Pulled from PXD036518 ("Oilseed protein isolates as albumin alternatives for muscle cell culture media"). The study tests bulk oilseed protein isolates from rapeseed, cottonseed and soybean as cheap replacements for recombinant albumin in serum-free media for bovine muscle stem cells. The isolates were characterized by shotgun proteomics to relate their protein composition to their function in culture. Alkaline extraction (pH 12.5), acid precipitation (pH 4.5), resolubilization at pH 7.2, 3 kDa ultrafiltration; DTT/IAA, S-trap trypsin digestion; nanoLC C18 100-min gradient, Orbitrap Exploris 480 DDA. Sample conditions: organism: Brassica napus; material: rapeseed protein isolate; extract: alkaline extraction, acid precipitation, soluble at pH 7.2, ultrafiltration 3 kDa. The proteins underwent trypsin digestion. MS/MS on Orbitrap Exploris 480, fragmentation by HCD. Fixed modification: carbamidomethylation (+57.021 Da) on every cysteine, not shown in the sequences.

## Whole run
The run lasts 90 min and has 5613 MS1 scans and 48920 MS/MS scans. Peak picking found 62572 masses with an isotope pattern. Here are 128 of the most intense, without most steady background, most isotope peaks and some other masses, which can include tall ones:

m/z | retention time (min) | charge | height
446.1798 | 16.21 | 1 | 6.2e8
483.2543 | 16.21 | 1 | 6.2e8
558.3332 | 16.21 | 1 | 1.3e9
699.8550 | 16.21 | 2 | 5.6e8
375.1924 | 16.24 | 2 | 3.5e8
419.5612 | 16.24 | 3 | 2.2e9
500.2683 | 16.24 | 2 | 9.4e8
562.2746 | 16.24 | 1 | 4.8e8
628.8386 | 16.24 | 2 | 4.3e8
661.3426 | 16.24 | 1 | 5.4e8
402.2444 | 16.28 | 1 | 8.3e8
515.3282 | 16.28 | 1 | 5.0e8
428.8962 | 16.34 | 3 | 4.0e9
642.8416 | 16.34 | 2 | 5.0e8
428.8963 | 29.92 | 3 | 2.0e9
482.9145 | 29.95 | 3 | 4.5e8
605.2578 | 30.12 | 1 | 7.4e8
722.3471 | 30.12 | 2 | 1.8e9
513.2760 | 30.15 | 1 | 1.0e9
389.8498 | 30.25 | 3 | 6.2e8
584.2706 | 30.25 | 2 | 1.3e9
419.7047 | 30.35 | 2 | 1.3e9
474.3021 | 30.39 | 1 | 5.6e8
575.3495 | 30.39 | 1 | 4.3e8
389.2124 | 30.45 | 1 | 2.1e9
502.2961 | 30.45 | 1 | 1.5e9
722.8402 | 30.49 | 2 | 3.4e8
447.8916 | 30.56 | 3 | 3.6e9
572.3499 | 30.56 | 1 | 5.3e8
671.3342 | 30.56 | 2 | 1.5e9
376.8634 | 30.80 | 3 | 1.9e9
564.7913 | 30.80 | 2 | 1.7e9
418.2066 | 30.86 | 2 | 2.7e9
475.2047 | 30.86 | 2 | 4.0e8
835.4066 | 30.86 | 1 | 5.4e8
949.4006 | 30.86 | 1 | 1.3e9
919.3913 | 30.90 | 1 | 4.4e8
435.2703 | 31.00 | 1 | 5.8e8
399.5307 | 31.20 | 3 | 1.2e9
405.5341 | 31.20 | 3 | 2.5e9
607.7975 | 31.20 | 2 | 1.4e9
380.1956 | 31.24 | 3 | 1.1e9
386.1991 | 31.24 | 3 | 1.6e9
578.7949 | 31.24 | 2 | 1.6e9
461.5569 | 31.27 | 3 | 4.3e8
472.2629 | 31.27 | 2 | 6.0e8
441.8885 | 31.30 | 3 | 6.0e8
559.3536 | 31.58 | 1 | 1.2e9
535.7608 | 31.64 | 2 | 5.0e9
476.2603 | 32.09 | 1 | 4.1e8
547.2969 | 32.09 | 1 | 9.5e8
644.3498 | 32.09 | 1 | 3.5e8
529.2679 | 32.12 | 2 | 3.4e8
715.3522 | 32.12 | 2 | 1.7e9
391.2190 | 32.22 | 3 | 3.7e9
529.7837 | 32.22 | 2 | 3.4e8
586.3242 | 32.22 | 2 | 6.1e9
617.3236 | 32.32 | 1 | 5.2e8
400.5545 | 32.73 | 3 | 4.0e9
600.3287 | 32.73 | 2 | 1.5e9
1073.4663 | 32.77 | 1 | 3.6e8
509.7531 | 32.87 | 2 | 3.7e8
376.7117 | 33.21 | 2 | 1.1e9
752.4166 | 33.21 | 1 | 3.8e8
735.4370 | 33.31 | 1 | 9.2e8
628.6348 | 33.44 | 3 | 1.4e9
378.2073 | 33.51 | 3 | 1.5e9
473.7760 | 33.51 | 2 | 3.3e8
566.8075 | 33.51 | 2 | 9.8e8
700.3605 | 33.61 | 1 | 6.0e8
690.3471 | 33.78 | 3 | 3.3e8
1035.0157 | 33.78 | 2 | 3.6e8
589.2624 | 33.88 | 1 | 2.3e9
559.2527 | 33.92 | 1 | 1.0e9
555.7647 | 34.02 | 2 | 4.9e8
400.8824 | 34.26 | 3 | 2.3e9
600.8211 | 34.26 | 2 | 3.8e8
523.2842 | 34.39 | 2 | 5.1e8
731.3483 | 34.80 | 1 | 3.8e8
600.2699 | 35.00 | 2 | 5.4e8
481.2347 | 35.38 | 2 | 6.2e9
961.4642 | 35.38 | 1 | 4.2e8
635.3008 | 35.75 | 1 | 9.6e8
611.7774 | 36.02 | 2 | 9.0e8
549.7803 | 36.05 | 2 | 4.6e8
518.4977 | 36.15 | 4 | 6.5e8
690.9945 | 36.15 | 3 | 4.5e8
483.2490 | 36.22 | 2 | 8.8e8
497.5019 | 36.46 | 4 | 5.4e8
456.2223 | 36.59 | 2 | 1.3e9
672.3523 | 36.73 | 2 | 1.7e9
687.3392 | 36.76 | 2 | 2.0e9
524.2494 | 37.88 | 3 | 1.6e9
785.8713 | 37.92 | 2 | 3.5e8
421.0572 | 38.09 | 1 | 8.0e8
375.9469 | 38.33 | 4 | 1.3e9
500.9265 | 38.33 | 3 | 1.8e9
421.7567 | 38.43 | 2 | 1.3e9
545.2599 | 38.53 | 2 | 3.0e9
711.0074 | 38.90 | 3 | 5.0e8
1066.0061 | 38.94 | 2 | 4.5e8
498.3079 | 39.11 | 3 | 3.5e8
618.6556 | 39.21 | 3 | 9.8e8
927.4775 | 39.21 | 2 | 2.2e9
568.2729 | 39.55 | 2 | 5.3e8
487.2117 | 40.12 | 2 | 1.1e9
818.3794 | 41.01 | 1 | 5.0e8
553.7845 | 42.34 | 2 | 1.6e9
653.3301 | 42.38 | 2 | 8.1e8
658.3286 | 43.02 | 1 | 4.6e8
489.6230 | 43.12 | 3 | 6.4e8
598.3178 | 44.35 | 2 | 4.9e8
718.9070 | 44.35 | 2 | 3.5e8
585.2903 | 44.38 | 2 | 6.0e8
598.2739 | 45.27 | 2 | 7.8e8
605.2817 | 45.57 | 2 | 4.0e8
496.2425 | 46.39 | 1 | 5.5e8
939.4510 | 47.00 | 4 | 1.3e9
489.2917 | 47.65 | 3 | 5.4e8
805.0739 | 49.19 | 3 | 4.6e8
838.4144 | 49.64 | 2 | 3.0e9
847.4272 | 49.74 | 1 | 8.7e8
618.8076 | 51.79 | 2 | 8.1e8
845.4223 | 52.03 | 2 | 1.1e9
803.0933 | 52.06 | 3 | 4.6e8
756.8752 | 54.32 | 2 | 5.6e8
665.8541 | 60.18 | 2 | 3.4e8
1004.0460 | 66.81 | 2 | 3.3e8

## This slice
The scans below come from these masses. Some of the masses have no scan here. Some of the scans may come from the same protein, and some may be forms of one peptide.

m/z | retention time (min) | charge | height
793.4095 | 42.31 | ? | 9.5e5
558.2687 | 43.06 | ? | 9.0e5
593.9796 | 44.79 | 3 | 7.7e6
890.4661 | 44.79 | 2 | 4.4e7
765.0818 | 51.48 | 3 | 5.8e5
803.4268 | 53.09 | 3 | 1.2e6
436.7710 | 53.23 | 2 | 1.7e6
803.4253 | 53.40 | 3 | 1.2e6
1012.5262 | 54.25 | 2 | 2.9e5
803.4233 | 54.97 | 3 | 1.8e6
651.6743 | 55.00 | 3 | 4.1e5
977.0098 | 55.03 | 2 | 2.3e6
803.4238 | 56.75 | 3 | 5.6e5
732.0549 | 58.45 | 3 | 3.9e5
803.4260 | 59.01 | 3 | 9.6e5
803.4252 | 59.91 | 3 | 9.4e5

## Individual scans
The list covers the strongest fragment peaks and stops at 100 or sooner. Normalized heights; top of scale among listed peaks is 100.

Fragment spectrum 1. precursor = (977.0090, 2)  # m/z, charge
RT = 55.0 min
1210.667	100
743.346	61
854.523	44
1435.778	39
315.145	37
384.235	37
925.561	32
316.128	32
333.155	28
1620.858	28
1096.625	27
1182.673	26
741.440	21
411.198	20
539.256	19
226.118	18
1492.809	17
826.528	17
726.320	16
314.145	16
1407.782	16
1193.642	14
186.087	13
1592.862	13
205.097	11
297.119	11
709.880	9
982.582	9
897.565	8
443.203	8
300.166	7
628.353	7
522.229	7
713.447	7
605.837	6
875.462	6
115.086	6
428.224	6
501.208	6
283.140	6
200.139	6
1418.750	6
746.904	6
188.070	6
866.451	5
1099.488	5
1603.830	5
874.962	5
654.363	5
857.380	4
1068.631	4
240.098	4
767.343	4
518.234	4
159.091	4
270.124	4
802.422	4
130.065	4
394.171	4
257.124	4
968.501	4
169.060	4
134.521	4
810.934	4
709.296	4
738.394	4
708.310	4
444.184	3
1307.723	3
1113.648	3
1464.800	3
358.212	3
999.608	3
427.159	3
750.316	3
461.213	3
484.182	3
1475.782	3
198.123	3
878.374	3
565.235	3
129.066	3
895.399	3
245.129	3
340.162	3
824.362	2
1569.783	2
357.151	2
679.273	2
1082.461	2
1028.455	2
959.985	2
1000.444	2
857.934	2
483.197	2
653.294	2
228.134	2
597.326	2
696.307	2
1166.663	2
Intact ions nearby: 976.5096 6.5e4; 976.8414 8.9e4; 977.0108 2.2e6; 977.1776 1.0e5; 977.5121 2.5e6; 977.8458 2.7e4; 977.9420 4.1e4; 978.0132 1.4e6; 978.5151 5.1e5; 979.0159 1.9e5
Marked peaks:
y1 205.10
y2 333.16
y3 461.21
y4 518.23
y6 743.35
y9 1028.46
y10 1099.49
y14 1569.78
b2 228.13
b3 384.24
b5 628.35
b6 741.44
b7 854.52
b8 925.56
b9 982.58
b10 1096.63
b11 1210.67
b11++ 605.84
b12 1307.72
b12++ 654.36
b13 1435.78
b14 1492.81
b14++ 746.90
b15 1620.86
b15++ 810.93
b16++ 874.96
y2-H2O 315.15
y2-NH3 316.13
y3-H2O 443.20
y3-NH3 444.18
y4-NH3 501.21
y6-NH3 726.32
y10-NH3 1082.46
b11-NH3 1193.64
b11-NH3++ 597.33
b13-NH3 1418.75
b13-NH3++ 709.88
b14-NH3 1475.78
b14-NH3++ 738.39
b15-NH3 1603.83
b15-NH3++ 802.42
b16-NH3++ 866.45
a2 200.14
a6 713.45
a7 826.53
a8 897.57
a10 1068.63
a11 1182.67
a13 1407.78
a14 1464.80
a15 1592.86
precursor-NH3++ 968.50
int AG 129.07
int QG 186.09
int PQ-CO 198.12
int PQ 226.12
int PF 245.13
int QQ 257.12
int PQG 283.14
int QGQ 314.15
int NPQ 340.16
int AGNN 357.15
int PFL 358.21
int PQGQ 411.20
int PQGQQ 539.26
imm W 159.09
b16++ iso1 875.46
Shortlist:
1. NLRPFLLAGNNPQGQQW (prob. 0.50)
2. NLRPFLIAGNNPQGQQW (prob. 0.50)
The sequence fits with Ile and with Leu.

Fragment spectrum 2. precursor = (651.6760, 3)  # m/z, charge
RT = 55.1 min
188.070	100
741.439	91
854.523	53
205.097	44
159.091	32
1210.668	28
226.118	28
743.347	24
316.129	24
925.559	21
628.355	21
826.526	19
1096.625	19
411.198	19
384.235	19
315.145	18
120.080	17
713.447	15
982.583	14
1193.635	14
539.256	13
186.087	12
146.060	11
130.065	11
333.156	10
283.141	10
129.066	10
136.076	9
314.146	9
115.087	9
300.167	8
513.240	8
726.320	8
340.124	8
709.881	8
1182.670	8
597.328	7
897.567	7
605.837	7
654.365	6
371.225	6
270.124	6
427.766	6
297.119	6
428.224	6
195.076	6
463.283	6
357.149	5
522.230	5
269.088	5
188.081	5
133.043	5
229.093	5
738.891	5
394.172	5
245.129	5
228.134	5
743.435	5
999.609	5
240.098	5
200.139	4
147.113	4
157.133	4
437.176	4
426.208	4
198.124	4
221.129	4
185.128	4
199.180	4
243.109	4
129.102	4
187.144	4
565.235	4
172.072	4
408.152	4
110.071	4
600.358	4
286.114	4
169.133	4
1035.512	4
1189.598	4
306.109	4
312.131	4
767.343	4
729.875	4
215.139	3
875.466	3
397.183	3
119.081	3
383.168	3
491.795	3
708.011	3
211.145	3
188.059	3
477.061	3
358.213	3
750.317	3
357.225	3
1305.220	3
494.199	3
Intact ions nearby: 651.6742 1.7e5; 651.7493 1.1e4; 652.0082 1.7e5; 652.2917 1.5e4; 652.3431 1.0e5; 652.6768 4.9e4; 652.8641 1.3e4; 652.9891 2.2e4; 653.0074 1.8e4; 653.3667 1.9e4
Marked peaks:
y1 205.10
y2 333.16
y6 743.35
b2 228.13
b3 384.24
b5 628.36
b6 741.44
b6++ 371.23
b7 854.52
b7++ 427.77
b8 925.56
b8++ 463.28
b9 982.58
b9++ 491.80
b10 1096.63
b11 1210.67
b11++ 605.84
b12++ 654.37
y2-H2O 315.15
y2-NH3 316.13
y6-NH3 726.32
b11-NH3 1193.64
b11-NH3++ 597.33
b13-NH3++ 709.88
a2 200.14
a5 600.36
a6 713.45
a7 826.53
a8 897.57
a11 1182.67
int AG 129.07
int LA-CO 157.13
int GN 172.07
int LA 185.13
int QG 186.09
int PQ-CO 198.12
int PQ 226.12
int NN 229.09
int AGN 243.11
int PF 245.13
int PQG 283.14
int GNN 286.11
int QGQ 314.15
int AGNN 357.15
int PFL 358.21
int GNNP 383.17
int NPQG 397.18
int PQGQ 411.20
int PQGQQ 539.26
imm F 120.08
imm W 159.09
Shortlist:
1. NLRPFLLAGNNPQGQQW (prob. 0.50)
2. NLRPFLIAGNNPQGQQW (prob. 0.50)
The sequence fits with Ile and with Leu.

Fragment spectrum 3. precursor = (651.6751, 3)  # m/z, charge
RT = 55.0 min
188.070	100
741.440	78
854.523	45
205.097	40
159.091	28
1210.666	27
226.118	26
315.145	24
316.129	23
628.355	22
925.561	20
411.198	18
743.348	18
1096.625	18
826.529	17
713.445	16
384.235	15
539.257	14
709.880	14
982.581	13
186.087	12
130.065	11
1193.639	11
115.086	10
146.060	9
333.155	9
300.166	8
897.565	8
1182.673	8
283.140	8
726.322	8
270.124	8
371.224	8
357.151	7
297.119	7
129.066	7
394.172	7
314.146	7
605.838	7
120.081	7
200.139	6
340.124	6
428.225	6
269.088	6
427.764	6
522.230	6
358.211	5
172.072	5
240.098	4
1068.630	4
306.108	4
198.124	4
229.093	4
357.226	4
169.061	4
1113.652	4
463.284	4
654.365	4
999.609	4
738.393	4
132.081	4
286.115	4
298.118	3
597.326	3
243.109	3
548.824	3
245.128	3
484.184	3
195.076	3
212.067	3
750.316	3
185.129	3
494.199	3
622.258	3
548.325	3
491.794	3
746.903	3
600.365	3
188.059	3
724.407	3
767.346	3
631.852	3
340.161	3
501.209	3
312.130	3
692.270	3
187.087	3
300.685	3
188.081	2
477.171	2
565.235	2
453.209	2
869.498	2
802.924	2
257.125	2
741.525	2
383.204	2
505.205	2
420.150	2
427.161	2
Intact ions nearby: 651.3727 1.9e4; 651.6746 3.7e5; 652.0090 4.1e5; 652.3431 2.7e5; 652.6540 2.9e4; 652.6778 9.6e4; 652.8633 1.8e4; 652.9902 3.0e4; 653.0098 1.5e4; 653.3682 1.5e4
Marked peaks:
y1 205.10
y2 333.16
y6 743.35
b3 384.24
b5 628.36
b6 741.44
b6++ 371.22
b7 854.52
b7++ 427.76
b8 925.56
b8++ 463.28
b9 982.58
b9++ 491.79
b10 1096.63
b11 1210.67
b11++ 605.84
b12++ 654.37
b14++ 746.90
y1-H2O 187.09
y2-H2O 315.15
y2-NH3 316.13
y4-NH3 501.21
y6-NH3 726.32
b6-NH3 724.41
b11-NH3 1193.64
b11-NH3++ 597.33
b13-NH3++ 709.88
b14-NH3++ 738.39
a2 200.14
a5 600.37
a6 713.45
a7 826.53
a8 897.57
a10 1068.63
a11 1182.67
int AG 129.07
int GN 172.07
int LA 185.13
int QG 186.09
int PQ-CO 198.12
int PQ 226.12
int NN 229.09
int AGN 243.11
int PF 245.13
int QQ 257.13
int PQG 283.14
int GNN 286.12
int QGQ 314.15
int NPQ 340.16
int AGNN 357.15
int PFL 358.21
int PQGQ 411.20
int PQGQQ 539.26
imm F 120.08
imm W 159.09
Shortlist:
1. NLRPFLLAGNNPQGQQW (prob. 0.50)
2. NLRPFLIAGNNPQGQQW (prob. 0.50)
The sequence fits with Ile and with Leu.

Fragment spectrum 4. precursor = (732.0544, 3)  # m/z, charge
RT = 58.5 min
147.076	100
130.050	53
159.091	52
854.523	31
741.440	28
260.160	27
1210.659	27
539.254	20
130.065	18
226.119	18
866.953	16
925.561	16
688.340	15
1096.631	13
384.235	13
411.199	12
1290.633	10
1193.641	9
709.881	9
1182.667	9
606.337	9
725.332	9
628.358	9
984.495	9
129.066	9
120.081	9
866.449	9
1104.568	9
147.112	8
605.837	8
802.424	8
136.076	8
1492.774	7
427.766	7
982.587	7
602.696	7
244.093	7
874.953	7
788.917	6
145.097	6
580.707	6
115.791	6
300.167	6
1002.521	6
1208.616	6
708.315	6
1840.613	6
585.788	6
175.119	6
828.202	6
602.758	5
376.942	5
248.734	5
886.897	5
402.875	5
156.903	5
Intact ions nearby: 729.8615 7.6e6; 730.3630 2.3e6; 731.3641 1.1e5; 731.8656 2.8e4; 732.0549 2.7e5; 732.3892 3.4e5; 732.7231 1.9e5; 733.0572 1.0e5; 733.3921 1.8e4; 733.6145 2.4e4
Marked peaks:
y1 147.08
y2 260.16
y8 984.50
b3 384.24
b5 628.36
b6 741.44
b7 854.52
b7++ 427.77
b8 925.56
b9 982.59
b10 1096.63
b11 1210.66
b11++ 605.84
b16++ 874.95
y1-H2O 129.07
y1-NH3 130.05
b11-NH3 1193.64
b13-NH3++ 709.88
b15-NH3++ 802.42
b16-NH3++ 866.45
a11 1182.67
int PQ 226.12
int PQGQ 411.20
int PQGQQ 539.25
int PQGQQW 725.33
imm F 120.08
imm W 159.09
b11++ iso1 606.34
b16-NH3++ iso1 866.95
Shortlist:
1. NLRPFLLAGNNPQGQQWLQ (prob. 0.50)
2. NLRPFLIAGNNPQGQQWLQ (prob. 0.50)
The sequence fits with Ile and with Leu.

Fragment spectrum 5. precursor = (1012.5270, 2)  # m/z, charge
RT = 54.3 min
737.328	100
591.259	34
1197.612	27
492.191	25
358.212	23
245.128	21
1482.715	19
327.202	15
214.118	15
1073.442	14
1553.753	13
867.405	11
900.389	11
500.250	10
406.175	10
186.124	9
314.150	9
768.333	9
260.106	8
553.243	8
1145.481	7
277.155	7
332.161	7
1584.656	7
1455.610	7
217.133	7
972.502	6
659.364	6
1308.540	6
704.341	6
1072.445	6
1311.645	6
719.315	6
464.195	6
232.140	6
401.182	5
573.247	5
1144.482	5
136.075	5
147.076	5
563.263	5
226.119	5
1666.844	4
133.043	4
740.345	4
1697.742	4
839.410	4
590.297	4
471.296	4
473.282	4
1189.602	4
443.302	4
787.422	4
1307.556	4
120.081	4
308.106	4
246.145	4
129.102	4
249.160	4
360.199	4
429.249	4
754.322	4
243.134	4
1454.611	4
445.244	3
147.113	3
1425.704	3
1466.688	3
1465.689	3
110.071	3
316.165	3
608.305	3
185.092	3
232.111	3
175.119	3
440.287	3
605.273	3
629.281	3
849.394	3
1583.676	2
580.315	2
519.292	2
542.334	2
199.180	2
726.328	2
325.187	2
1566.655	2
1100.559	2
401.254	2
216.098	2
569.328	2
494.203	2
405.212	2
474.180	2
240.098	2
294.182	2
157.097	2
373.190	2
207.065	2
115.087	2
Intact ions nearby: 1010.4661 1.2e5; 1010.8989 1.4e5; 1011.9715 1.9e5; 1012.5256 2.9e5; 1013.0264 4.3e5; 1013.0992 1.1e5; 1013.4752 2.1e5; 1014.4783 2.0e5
Marked peaks:
y1 175.12
y2 232.14
y3 360.20
y4 473.28
y5 659.36
y6 787.42
y8 972.50
y9 1100.56
y10 1197.61
y11 1311.65
y12 1425.70
y13 1482.72
y14 1553.75
y15 1666.84
b2 245.13
b3 358.21
b4 471.30
b5 542.33
y13-NH3 1465.69
a2 217.13
a4 443.30
imm F 120.08
y13-NH3 iso1 1466.69
Shortlist:
1. PFLLAGNNPQGQQWLQGR (prob. 0.50)
2. PFLIAGNNPQGQQWLQGR (prob. 0.50)
The sequence fits with Ile and with Leu.

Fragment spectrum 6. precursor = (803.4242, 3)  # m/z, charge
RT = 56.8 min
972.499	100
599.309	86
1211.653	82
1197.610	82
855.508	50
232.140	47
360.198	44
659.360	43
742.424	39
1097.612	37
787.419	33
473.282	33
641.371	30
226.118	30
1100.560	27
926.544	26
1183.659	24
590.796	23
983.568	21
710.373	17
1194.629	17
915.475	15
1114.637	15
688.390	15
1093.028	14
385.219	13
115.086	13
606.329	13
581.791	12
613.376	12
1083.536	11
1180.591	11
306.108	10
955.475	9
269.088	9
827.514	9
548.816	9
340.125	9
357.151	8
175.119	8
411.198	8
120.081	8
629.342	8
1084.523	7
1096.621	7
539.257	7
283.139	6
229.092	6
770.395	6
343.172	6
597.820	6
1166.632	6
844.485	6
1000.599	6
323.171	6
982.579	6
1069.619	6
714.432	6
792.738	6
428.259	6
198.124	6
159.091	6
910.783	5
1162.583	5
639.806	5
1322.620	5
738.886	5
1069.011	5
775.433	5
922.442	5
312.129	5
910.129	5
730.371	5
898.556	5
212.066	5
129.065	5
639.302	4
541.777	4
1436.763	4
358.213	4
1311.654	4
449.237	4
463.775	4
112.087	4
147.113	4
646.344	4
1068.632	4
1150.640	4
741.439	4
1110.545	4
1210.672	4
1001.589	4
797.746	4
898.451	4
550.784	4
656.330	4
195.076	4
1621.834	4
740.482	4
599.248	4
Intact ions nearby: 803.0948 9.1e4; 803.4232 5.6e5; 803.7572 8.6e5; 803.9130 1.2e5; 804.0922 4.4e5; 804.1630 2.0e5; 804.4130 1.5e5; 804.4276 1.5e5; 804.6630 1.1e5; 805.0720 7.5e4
Marked peaks:
y1 175.12
y2 232.14
y3 360.20
y4 473.28
y5 659.36
y6 787.42
y7 915.48
y8 972.50
y9 1100.56
y9++ 550.78
y10 1197.61
y10++ 599.31
y11 1311.65
y11++ 656.33
b3 385.22
b5 629.34
b6 742.42
b7 855.51
b7++ 428.26
b8 926.54
b8++ 463.78
b9 983.57
b10 1097.61
b11 1211.65
b11++ 606.33
b13 1436.76
b15 1621.83
y3-NH3 343.17
y6-NH3 770.40
y7-NH3 898.45
y8-NH3 955.48
y9-NH3 1083.54
y10-NH3 1180.59
y10-NH3++ 590.80
b11-NH3 1194.63
b11-NH3++ 597.82
b12-NH3++ 646.34
b13-NH3++ 710.37
b14-NH3++ 738.89
a6 714.43
a7 827.51
a10 1069.62
a11 1183.66
precursor-NH3+++ 797.75
int AG 129.07
int PQ-CO 198.12
int PQ 226.12
int NN 229.09
int PQG 283.14
int AGNN 357.15
int PFL 358.21
int PQGQ 411.20
int PQGQQ 539.26
imm R-NH3 112.09
imm F 120.08
imm W 159.09
Shortlist:
1. N[Deamidated]LRPFLLAGNNPQGQQWLQGR (prob. 0.90)

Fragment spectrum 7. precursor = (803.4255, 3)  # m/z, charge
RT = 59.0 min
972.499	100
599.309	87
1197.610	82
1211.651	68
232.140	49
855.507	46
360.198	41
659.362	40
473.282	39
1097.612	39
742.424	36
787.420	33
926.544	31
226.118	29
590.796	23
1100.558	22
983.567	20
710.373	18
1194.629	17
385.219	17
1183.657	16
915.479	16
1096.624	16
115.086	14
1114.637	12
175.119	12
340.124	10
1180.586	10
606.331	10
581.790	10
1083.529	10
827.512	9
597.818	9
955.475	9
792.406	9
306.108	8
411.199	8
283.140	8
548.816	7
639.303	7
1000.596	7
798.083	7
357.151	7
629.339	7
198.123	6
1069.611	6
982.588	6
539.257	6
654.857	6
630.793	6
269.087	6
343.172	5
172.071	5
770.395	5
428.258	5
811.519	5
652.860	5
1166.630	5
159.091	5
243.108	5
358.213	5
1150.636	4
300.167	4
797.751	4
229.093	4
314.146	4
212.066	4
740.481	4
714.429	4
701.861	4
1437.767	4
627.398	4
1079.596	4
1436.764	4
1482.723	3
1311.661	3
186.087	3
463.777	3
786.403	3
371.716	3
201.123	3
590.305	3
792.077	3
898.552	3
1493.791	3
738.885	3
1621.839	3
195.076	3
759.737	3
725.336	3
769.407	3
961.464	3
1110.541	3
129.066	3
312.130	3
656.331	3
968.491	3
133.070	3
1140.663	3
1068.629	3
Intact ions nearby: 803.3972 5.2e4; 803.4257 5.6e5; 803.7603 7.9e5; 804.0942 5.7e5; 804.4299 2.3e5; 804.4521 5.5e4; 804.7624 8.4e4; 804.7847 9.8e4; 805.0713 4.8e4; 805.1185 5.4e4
Marked peaks:
y1 175.12
y2 232.14
y3 360.20
y4 473.28
y5 659.36
y6 787.42
y7 915.48
y8 972.50
y9 1100.56
y10 1197.61
y10++ 599.31
y11 1311.66
y11++ 656.33
y13 1482.72
b3 385.22
b5 629.34
b6 742.42
b6++ 371.72
b7 855.51
b7++ 428.26
b8 926.54
b8++ 463.78
b9 983.57
b10 1097.61
b11 1211.65
b11++ 606.33
b12++ 654.86
b13 1436.76
b14 1493.79
b15 1621.84
b17++ 968.49
y3-NH3 343.17
y6-NH3 770.40
y8-NH3 955.48
y9-NH3 1083.53
y10-NH3 1180.59
y10-NH3++ 590.80
b10-H2O 1079.60
b11-NH3 1194.63
b11-NH3++ 597.82
b13-NH3++ 710.37
b14-NH3++ 738.89
a2 201.12
a6 714.43
a7 827.51
a8 898.55
a10 1069.61
a11 1183.66
precursor-NH3+++ 797.75
int AG 129.07
int GN 172.07
int QG 186.09
int PQ-CO 198.12
int PQ 226.12
int NN 229.09
int AGN 243.11
int PQG 283.14
int QGQ 314.15
int AGNN 357.15
int PFL 358.21
int PQGQ 411.20
int PQGQQ 539.26
int PQGQQW 725.34
imm W 159.09
precursor-NH3+++ iso1 798.08
b13 iso1 1437.77
Shortlist:
1. N[Deamidated]LRPFLLAGNNPQGQQWLQGR (prob. 0.50)
2. N[Deamidated]LRPFLIAGNNPQGQQWLQGR (prob. 0.50)
The sequence fits with Ile and with Leu.

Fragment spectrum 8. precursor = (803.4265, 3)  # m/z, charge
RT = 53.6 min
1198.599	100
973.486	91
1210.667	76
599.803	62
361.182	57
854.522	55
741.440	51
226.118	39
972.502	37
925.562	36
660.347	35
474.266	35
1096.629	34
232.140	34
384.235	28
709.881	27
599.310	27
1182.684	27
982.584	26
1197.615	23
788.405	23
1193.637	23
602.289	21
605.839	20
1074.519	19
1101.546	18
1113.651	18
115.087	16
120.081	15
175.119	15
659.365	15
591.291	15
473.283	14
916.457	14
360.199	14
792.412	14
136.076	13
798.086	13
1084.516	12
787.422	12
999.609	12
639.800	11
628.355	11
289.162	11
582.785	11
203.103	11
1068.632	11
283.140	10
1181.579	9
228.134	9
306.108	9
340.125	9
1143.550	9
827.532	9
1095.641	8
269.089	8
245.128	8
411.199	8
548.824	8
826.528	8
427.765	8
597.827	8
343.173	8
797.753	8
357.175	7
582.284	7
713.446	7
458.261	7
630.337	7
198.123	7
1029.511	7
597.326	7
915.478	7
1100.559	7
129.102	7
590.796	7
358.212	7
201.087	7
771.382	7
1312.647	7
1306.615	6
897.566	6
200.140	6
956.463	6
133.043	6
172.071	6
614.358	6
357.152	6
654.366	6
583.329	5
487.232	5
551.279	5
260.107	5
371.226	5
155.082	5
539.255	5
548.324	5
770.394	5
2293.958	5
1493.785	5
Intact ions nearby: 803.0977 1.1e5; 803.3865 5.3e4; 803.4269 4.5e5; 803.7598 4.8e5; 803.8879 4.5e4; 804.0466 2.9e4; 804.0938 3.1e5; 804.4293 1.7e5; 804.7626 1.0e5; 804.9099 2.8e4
Marked peaks:
y1 175.12
y2 232.14
y3 361.18
y4 474.27
y5 660.35
y6 788.41
y7 916.46
y8 973.49
y9 1101.55
y9++ 551.28
y10 1198.60
y10++ 599.80
y11 1312.65
b2 228.13
b3 384.24
b5 628.36
b6 741.44
b6++ 371.23
b7 854.52
b7++ 427.77
b8 925.56
b9 982.58
b10 1096.63
b11 1210.67
b11++ 605.84
b12++ 654.37
y3-H2O 343.17
y6-NH3 771.38
y8-NH3 956.46
y9-NH3 1084.52
y10-NH3 1181.58
y10-NH3++ 591.29
b11-NH3 1193.64
b11-NH3++ 597.33
b13-NH3++ 709.88
a2 200.14
a6 713.45
a7 826.53
a8 897.57
a10 1068.63
precursor-NH3+++ 797.75
int GN 172.07
int PQ-CO 198.12
int PQ 226.12
int PF 245.13
int PQG 283.14
int AGNN 357.15
int PFL 358.21
int PQGQ 411.20
int PQGQQ 539.26
imm F 120.08
b11-NH3++ iso1 597.83
precursor-NH3+++ iso1 798.09
Shortlist:
1. NLRPFLLAGNNPQGQQWLQ[Deamidated]GR (prob. 0.55)
2. NLRPFLLAGNNPQGQQ[Deamidated]WLQGR (prob. 0.30)
Too few site-determining ions to place the modification firmly.

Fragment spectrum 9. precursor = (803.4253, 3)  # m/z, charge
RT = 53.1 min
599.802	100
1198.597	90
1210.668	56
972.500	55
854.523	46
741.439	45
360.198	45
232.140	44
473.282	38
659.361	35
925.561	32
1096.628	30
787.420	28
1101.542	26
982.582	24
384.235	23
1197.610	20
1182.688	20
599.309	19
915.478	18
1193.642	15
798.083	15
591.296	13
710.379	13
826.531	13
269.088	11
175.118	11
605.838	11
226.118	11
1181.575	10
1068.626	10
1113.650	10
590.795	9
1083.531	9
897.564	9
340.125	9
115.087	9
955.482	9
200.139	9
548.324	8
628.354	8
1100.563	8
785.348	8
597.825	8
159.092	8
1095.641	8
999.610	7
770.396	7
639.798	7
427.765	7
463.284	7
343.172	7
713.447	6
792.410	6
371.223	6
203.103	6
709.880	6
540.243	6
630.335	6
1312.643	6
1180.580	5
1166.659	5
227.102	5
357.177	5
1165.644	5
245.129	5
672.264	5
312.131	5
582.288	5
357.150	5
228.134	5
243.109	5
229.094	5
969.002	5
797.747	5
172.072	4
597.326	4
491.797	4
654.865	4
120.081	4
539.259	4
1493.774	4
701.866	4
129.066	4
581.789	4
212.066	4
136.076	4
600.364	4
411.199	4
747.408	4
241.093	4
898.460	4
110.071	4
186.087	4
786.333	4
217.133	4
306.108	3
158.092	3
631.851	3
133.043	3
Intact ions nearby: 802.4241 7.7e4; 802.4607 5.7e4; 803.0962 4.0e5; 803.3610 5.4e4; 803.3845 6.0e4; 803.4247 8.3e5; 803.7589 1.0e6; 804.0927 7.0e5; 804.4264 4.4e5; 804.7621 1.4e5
Marked peaks:
y1 175.12
y2 232.14
y3 360.20
y4 473.28
y5 659.36
y6 787.42
y7 915.48
y8 972.50
y9 1101.54
y10 1198.60
y10++ 599.80
y11 1312.64
b2 228.13
b3 384.24
b5 628.35
b6 741.44
b6++ 371.22
b7 854.52
b7++ 427.77
b8 925.56
b8++ 463.28
b9 982.58
b9++ 491.80
b10 1096.63
b11 1210.67
b11++ 605.84
b14 1493.77
y1-NH3 158.09
y3-NH3 343.17
y6-NH3 770.40
y7-NH3 898.46
y8-NH3 955.48
y10-NH3 1181.58
b11-NH3 1193.64
b11-NH3++ 597.33
b13-H2O++ 709.88
a2 200.14
a5 600.36
a6 713.45
a7 826.53
a8 897.56
a10 1068.63
precursor-NH3+++ 797.75
int AG 129.07
int GN 172.07
int GQ 186.09
int PF-CO 217.13
int PQ[Deamidated] 227.10
int NN 229.09
int AGN 243.11
int PF 245.13
int AGNN 357.15
int PQ[Deamidated]GQQ 540.24
imm F 120.08
imm W 159.09
Shortlist:
1. NLRPFLLAGNNPQ[Deamidated]GQQWLQGR (prob. 0.50)
2. NLRPFLIAGNNPQ[Deamidated]GQQWLQGR (prob. 0.50)
The sequence fits with Ile and with Leu.

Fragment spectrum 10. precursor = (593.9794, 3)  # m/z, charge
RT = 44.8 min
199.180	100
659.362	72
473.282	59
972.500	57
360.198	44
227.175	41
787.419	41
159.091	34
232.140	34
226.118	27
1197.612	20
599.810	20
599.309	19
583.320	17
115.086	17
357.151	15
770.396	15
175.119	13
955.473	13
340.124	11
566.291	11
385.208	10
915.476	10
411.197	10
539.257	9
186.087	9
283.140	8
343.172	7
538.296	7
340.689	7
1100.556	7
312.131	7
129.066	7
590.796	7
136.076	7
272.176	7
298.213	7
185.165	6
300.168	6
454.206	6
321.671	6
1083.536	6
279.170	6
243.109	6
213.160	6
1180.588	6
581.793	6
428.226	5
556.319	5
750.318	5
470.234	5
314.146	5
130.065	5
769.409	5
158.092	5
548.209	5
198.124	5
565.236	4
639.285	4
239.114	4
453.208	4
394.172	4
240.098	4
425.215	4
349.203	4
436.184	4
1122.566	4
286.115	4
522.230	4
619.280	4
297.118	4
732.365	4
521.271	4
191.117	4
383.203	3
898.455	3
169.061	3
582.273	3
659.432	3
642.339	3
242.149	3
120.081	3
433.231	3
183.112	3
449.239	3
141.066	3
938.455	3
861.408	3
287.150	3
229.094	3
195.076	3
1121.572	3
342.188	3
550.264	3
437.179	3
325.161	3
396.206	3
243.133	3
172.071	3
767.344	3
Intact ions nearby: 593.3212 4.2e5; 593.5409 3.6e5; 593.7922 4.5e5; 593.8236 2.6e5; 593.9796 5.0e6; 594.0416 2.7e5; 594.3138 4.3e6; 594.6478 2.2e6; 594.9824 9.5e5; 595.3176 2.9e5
Marked peaks:
y1 175.12
y2 232.14
y3 360.20
y4 473.28
y5 659.36
y6 787.42
y7 915.48
y8 972.50
y9 1100.56
y10 1197.61
y10++ 599.31
b2 227.18
b3 298.21
b6 583.32
b11 1121.57
y1-NH3 158.09
y3-H2O 342.19
y3-NH3 343.17
y5-NH3 642.34
y5-NH3++ 321.67
y6-NH3 770.40
y7-NH3 898.46
y8-NH3 955.47
y9-NH3 1083.54
y10-NH3 1180.59
y10-NH3++ 590.80
b6-NH3 566.29
a2 199.18
int AG 129.07
int GN 172.07
int QG 186.09
int PQ-CO 198.12
int PQ 226.12
int NN 229.09
int LQ 242.15
int AGN 243.11
int WL-CO 272.18
int PQG 283.14
int GNN 286.12
int WL 300.17
int QGQ 314.15
int AGNN 357.15
int PQGQ 411.20
int QWL 428.23
int NNPQ 454.21
int PQGQQ 539.26
imm W 159.09
y10++ iso1 599.81
b11 iso1 1122.57
Shortlist:
1. LLAGNNPQGQQWLQGR (prob. 0.50)
2. LIAGNNPQGQQWLQGR (prob. 0.50)
The sequence fits with Ile and with Leu.

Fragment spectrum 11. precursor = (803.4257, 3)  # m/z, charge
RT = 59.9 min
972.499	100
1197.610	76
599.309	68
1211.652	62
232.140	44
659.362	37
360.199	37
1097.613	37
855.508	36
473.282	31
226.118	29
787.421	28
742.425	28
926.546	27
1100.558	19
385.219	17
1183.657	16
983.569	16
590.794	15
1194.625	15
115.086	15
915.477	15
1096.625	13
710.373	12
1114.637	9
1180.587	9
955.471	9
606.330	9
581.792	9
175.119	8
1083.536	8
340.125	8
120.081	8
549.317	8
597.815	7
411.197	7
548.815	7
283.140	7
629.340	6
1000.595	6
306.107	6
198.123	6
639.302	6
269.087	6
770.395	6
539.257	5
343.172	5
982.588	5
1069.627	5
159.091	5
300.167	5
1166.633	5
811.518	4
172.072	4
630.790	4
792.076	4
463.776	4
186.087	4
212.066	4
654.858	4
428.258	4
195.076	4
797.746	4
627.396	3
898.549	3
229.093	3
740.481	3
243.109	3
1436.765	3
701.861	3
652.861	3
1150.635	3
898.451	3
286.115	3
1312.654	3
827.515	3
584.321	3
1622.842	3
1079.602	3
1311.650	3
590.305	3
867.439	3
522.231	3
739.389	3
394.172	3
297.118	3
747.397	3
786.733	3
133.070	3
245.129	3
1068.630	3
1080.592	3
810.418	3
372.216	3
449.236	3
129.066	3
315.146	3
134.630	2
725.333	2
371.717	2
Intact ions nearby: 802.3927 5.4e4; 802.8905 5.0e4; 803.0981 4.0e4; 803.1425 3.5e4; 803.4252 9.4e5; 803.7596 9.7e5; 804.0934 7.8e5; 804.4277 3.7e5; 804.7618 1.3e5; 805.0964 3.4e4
Marked peaks:
y1 175.12
y2 232.14
y3 360.20
y4 473.28
y5 659.36
y6 787.42
y7 915.48
y8 972.50
y9 1100.56
y10 1197.61
y10++ 599.31
y11 1311.65
b3 385.22
b5 629.34
b6 742.43
b6++ 371.72
b7 855.51
b7++ 428.26
b8 926.55
b8++ 463.78
b9 983.57
b10 1097.61
b11 1211.65
b11++ 606.33
b12++ 654.86
b13 1436.77
b14++ 747.40
y3-NH3 343.17
y6-NH3 770.40
y7-NH3 898.45
y8-NH3 955.47
y9-NH3 1083.54
y10-NH3 1180.59
y10-NH3++ 590.79
b10-H2O 1079.60
b10-NH3 1080.59
b11-NH3 1194.63
b11-NH3++ 597.82
b13-NH3++ 710.37
a7 827.52
a8 898.55
a11 1183.66
precursor-NH3+++ 797.75
int AG 129.07
int GN 172.07
int QG 186.09
int PQ-CO 198.12
int PQ 226.12
int NN 229.09
int AGN 243.11
int PF 245.13
int PQG 283.14
int GNN 286.12
int QW 315.15
int PQGQ 411.20
int PQGQQ 539.26
int PQGQQW 725.33
imm F 120.08
imm W 159.09
y11 iso1 1312.65
Shortlist:
1. N[Deamidated]LRPFLLAGNNPQGQQWLQGR (prob. 0.50)
2. N[Deamidated]LRPFLIAGNNPQGQQWLQGR (prob. 0.50)
The sequence fits with Ile and with Leu.

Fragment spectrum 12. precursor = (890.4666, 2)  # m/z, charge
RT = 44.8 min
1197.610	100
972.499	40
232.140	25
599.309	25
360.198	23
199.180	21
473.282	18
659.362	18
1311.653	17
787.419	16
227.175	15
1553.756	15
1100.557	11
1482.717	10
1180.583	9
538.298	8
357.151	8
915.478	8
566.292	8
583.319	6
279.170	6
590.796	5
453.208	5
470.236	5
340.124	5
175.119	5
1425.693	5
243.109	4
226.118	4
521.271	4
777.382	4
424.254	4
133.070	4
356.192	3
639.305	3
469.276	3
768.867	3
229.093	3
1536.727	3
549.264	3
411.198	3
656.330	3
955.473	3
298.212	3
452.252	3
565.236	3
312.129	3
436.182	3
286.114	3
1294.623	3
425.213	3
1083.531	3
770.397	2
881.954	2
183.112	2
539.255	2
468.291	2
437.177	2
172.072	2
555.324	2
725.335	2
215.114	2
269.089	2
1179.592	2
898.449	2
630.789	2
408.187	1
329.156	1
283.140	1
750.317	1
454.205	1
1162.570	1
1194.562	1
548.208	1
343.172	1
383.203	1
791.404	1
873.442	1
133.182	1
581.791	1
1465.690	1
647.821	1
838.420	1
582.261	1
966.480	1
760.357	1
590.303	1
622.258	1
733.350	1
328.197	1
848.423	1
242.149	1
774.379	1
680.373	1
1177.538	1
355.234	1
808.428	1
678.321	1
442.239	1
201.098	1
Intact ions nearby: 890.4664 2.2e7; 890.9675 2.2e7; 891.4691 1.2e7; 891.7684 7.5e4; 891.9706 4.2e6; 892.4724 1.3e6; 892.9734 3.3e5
Marked peaks:
y1 175.12
y2 232.14
y3 360.20
y4 473.28
y5 659.36
y6 787.42
y7 915.48
y8 972.50
y9 1100.56
y10 1197.61
y10++ 599.31
y11 1311.65
y11++ 656.33
y12 1425.69
y13 1482.72
y14 1553.76
y14++ 777.38
b2 227.18
b3 298.21
b4 355.23
b5 469.28
b6 583.32
b7 680.37
b8 808.43
y2-NH3 215.11
y3-NH3 343.17
y6-NH3 770.40
y7-NH3 898.45
y8-NH3 955.47
y9-NH3 1083.53
y10-NH3 1180.58
y10-NH3++ 590.80
y11-NH3 1294.62
y11-NH3++ 647.82
y13-NH3 1465.69
y13-NH3++ 733.35
y14-NH3 1536.73
y14-NH3++ 768.87
b5-NH3 452.25
b6-NH3 566.29
b8-NH3 791.40
b9-NH3 848.42
a2 199.18
a6 555.32
precursor-NH3++ 881.95
int GN 172.07
int NN-CO 201.10
int PQ 226.12
int NN 229.09
int LQ 242.15
int AGN 243.11
int PQG 283.14
int GNN 286.11
int LAGN 356.19
int AGNN 357.15
int PQGQ 411.20
int NNPQ 454.21
int PQGQQ 539.26
int PQGQQW 725.34
Shortlist:
1. LLAGNNPQGQQWLQGR (prob. 0.50)
2. LIAGNNPQGQQWLQGR (prob. 0.50)
The sequence fits with Ile and with Leu.

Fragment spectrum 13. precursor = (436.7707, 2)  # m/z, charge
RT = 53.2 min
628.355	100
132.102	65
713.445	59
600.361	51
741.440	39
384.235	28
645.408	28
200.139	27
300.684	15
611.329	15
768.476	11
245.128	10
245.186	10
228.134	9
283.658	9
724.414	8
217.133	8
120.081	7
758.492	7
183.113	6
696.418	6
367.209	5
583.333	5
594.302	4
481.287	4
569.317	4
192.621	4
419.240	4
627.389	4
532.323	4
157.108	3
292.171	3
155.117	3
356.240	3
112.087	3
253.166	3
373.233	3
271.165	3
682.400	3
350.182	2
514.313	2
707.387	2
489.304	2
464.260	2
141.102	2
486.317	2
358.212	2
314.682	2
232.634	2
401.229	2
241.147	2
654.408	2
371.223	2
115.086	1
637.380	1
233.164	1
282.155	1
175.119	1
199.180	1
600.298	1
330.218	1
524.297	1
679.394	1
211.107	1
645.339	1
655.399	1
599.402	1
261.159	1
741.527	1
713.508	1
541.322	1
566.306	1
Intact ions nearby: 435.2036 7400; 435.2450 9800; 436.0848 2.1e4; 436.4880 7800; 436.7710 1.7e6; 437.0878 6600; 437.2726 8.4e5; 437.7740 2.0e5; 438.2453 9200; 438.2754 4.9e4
Marked peaks:
y1 132.10
y2 245.19
y4 489.30
y5 645.41
y6 758.49
b2 228.13
b3 384.24
b4 481.29
b4++ 241.15
b5 628.36
b5++ 314.68
b6 741.44
b6++ 371.22
b2-NH3 211.11
b3-NH3 367.21
b4-NH3 464.26
b4-NH3++ 232.63
b5-NH3 611.33
b6-NH3 724.41
a2 200.14
a3 356.24
a5 600.36
a6 713.45
int PF-CO 217.13
int FL-CO 233.16
int PF 245.13
int FL 261.16
int PFL 358.21
int RPF 401.23
int LRPF 514.31
imm R-NH3 112.09
imm F 120.08
Shortlist:
1. NLRPFLL (prob. 0.50)
2. NLRPFLI (prob. 0.50)
The sequence fits with Ile and with Leu.

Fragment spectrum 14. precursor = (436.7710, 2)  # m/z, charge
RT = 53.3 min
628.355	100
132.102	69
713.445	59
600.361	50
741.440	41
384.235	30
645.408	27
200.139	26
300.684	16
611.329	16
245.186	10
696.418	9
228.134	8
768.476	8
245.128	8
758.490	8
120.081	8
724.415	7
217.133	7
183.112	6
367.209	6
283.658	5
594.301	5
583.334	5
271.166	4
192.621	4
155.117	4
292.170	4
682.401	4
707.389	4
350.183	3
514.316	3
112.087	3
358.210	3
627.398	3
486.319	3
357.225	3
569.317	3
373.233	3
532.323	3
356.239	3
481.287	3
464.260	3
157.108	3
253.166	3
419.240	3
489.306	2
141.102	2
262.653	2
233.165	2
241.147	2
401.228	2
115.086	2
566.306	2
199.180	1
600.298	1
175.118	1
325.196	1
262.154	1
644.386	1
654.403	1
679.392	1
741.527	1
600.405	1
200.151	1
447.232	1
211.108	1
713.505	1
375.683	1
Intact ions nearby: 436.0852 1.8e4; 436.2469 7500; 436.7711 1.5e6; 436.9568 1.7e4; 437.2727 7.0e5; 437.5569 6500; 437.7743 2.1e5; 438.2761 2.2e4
Marked peaks:
y1 132.10
y2 245.19
y4 489.31
y5 645.41
y6 758.49
b2 228.13
b3 384.24
b4 481.29
b4++ 241.15
b5 628.36
b6 741.44
b2-NH3 211.11
b3-NH3 367.21
b4-NH3 464.26
b5-NH3 611.33
b6-NH3 724.42
a2 200.14
a3 356.24
a5 600.36
a6 713.45
int PF-CO 217.13
int PF 245.13
int PFL 358.21
int RPF 401.23
int LRPF 514.32
imm R-NH3 112.09
imm F 120.08
Shortlist:
1. NLRPFLL (prob. 0.50)
2. NLRPFLI (prob. 0.50)
The sequence fits with Ile and with Leu.

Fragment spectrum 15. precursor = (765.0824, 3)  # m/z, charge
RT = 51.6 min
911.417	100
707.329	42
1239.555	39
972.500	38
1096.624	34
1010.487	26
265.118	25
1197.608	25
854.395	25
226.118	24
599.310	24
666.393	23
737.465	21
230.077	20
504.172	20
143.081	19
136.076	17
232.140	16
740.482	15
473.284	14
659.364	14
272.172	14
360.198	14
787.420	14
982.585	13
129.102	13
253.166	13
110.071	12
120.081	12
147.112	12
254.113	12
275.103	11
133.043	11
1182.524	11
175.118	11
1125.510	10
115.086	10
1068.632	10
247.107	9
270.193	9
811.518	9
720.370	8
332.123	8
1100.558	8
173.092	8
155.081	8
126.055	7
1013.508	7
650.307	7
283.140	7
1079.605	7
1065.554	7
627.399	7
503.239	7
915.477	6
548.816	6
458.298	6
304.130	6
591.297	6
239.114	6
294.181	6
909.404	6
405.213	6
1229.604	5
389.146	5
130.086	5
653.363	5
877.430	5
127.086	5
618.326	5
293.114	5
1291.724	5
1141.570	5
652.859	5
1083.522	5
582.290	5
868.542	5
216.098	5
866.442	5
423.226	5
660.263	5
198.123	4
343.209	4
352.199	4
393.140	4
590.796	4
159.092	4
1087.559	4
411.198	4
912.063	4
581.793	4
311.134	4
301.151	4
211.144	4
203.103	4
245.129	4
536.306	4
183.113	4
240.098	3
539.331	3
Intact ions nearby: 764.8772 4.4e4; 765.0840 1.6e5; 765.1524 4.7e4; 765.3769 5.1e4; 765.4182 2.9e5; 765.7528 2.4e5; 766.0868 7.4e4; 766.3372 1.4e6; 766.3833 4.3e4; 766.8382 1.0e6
Marked peaks:
y1 175.12
y2 232.14
y3 360.20
y4 473.28
y5 659.36
y6 787.42
y7 915.48
y8 972.50
y9 1100.56
y10 1197.61
y10++ 599.31
b2 270.19
b5 627.40
b6 740.48
b7 811.52
b8 868.54
b9 982.59
b10 1096.62
b10++ 548.82
y9-NH3 1083.52
y10-NH3++ 590.80
b2-NH3 253.17
b2-NH3++ 127.09
b10-NH3 1079.61
b12-NH3++ 652.86
a10 1068.63
int PQG 283.14
int PQGQ 411.20
imm F 120.08
imm W 159.09
y10-NH3++ iso1 591.30
b12-NH3++ iso1 653.36
Shortlist:
1. LRPFLLAGNNPQGQQWLQGR (prob. 0.50)
2. LRPFLIAGNNPQGQQWLQGR (prob. 0.50)
The sequence fits with Ile and with Leu.

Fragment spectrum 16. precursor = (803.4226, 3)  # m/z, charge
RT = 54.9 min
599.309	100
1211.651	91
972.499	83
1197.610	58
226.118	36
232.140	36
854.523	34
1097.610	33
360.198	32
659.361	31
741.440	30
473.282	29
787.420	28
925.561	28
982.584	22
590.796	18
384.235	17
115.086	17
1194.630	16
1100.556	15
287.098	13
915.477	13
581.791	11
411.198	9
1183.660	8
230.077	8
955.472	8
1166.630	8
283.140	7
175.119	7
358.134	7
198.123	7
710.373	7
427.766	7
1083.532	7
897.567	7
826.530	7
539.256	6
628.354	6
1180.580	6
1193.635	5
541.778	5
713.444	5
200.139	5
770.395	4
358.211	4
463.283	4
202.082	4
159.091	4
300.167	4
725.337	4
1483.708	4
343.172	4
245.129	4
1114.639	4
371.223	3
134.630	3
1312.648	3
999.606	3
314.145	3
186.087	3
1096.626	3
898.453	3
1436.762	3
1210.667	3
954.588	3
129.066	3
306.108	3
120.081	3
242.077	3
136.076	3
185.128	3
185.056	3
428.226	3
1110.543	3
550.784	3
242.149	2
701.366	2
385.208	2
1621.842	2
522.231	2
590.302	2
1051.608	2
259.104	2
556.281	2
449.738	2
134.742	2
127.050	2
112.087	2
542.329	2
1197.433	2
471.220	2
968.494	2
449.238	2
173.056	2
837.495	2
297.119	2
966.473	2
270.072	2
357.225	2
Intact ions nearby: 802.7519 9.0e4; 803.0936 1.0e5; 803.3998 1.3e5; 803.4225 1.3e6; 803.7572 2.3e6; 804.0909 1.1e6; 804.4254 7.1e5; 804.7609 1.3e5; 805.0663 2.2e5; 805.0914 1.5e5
Marked peaks:
y1 175.12
y2 232.14
y3 360.20
y4 473.28
y5 659.36
y6 787.42
y7 915.48
y8 972.50
y9 1100.56
y9++ 550.78
y10 1197.61
y10++ 599.31
y11 1312.65
y13 1483.71
b3 384.24
b5 628.35
b6 741.44
b6++ 371.22
b7 854.52
b7++ 427.77
b8 925.56
b8++ 463.28
b9 982.58
b10 1096.63
b11 1211.65
b13 1436.76
b15 1621.84
b17++ 968.49
y3-NH3 343.17
y6-NH3 770.40
y7-NH3 898.45
y8-NH3 955.47
y9-NH3 1083.53
y10-NH3 1180.58
y10-NH3++ 590.80
b7-NH3 837.50
b11-H2O 1193.64
b11-NH3 1194.63
b13-NH3++ 710.37
a2 200.14
a6 713.44
a7 826.53
a8 897.57
a9 954.59
a11 1183.66
int AG 129.07
int LA 185.13
int QG 186.09
int PQ-CO 198.12
int NN[Deamidated]-CO 202.08
int PQ 226.12
int NN[Deamidated] 230.08
int LQ 242.15
int PF 245.13
int PQG 283.14
int GNN[Deamidated] 287.10
int QGQ 314.15
int AGNN[Deamidated] 358.13
int PFL 358.21
int PQGQ 411.20
int QWL 428.23
int PQGQQ 539.26
int PFLLA 542.33
int PQGQQW 725.34
imm R-NH3 112.09
imm F 120.08
imm W 159.09
Shortlist:
1. NLRPFLLAGNN[Deamidated]PQGQQWLQGR (prob. 0.35)
2. NLRPFLIAGNN[Deamidated]PQGQQWLQGR (prob. 0.35)
3. NLRPFLLAGN[Deamidated]NPQGQQWLQGR (prob. 0.30)

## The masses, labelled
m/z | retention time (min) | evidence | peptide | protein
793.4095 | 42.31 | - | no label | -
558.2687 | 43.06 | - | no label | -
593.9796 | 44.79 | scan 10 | LLAGNNPQGQQWLQGR (I or L uncertain) | CRU4
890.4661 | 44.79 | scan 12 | LLAGNNPQGQQWLQGR (I or L uncertain) | CRU4
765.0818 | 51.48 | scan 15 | LRPFLLAGNNPQGQQWLQGR (I or L uncertain) | CRU4
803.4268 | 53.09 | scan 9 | NLRPFLLAGNNPQ[Deamidated]GQQWLQGR (I or L uncertain) | CRU4
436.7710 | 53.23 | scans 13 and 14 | NLRPFLL (I or L uncertain) | CRU4
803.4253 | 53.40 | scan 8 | NLRPFLLAGNNPQGQQWLQ[Deamidated]GR (site uncertain) | CRU4
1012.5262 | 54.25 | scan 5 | PFLLAGNNPQGQQWLQGR (I or L uncertain) | CRU4
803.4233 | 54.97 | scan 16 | NLRPFLLAGNN[Deamidated]PQGQQWLQGR (site uncertain) | CRU4
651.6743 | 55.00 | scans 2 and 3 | NLRPFLLAGNNPQGQQW (I or L uncertain) | CRU4
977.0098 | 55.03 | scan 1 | NLRPFLLAGNNPQGQQW (I or L uncertain) | CRU4
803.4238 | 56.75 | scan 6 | N[Deamidated]LRPFLLAGNNPQGQQWLQGR | CRU4
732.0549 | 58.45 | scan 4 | NLRPFLLAGNNPQGQQWLQ (I or L uncertain) | CRU4
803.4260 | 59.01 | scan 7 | N[Deamidated]LRPFLLAGNNPQGQQWLQGR (I or L uncertain) | CRU4
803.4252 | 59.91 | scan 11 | N[Deamidated]LRPFLLAGNNPQGQQWLQGR (I or L uncertain) | CRU4

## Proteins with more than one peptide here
- Scans 1, 2, 3, 4, 5, 6, 7, 8, 9, 10, 11, 12, 13, 14, 15 and 16: 7 peptides of Cruciferin CRU4 (CRU4, P33522). These scans cover residues 187-207 of its 465 residues.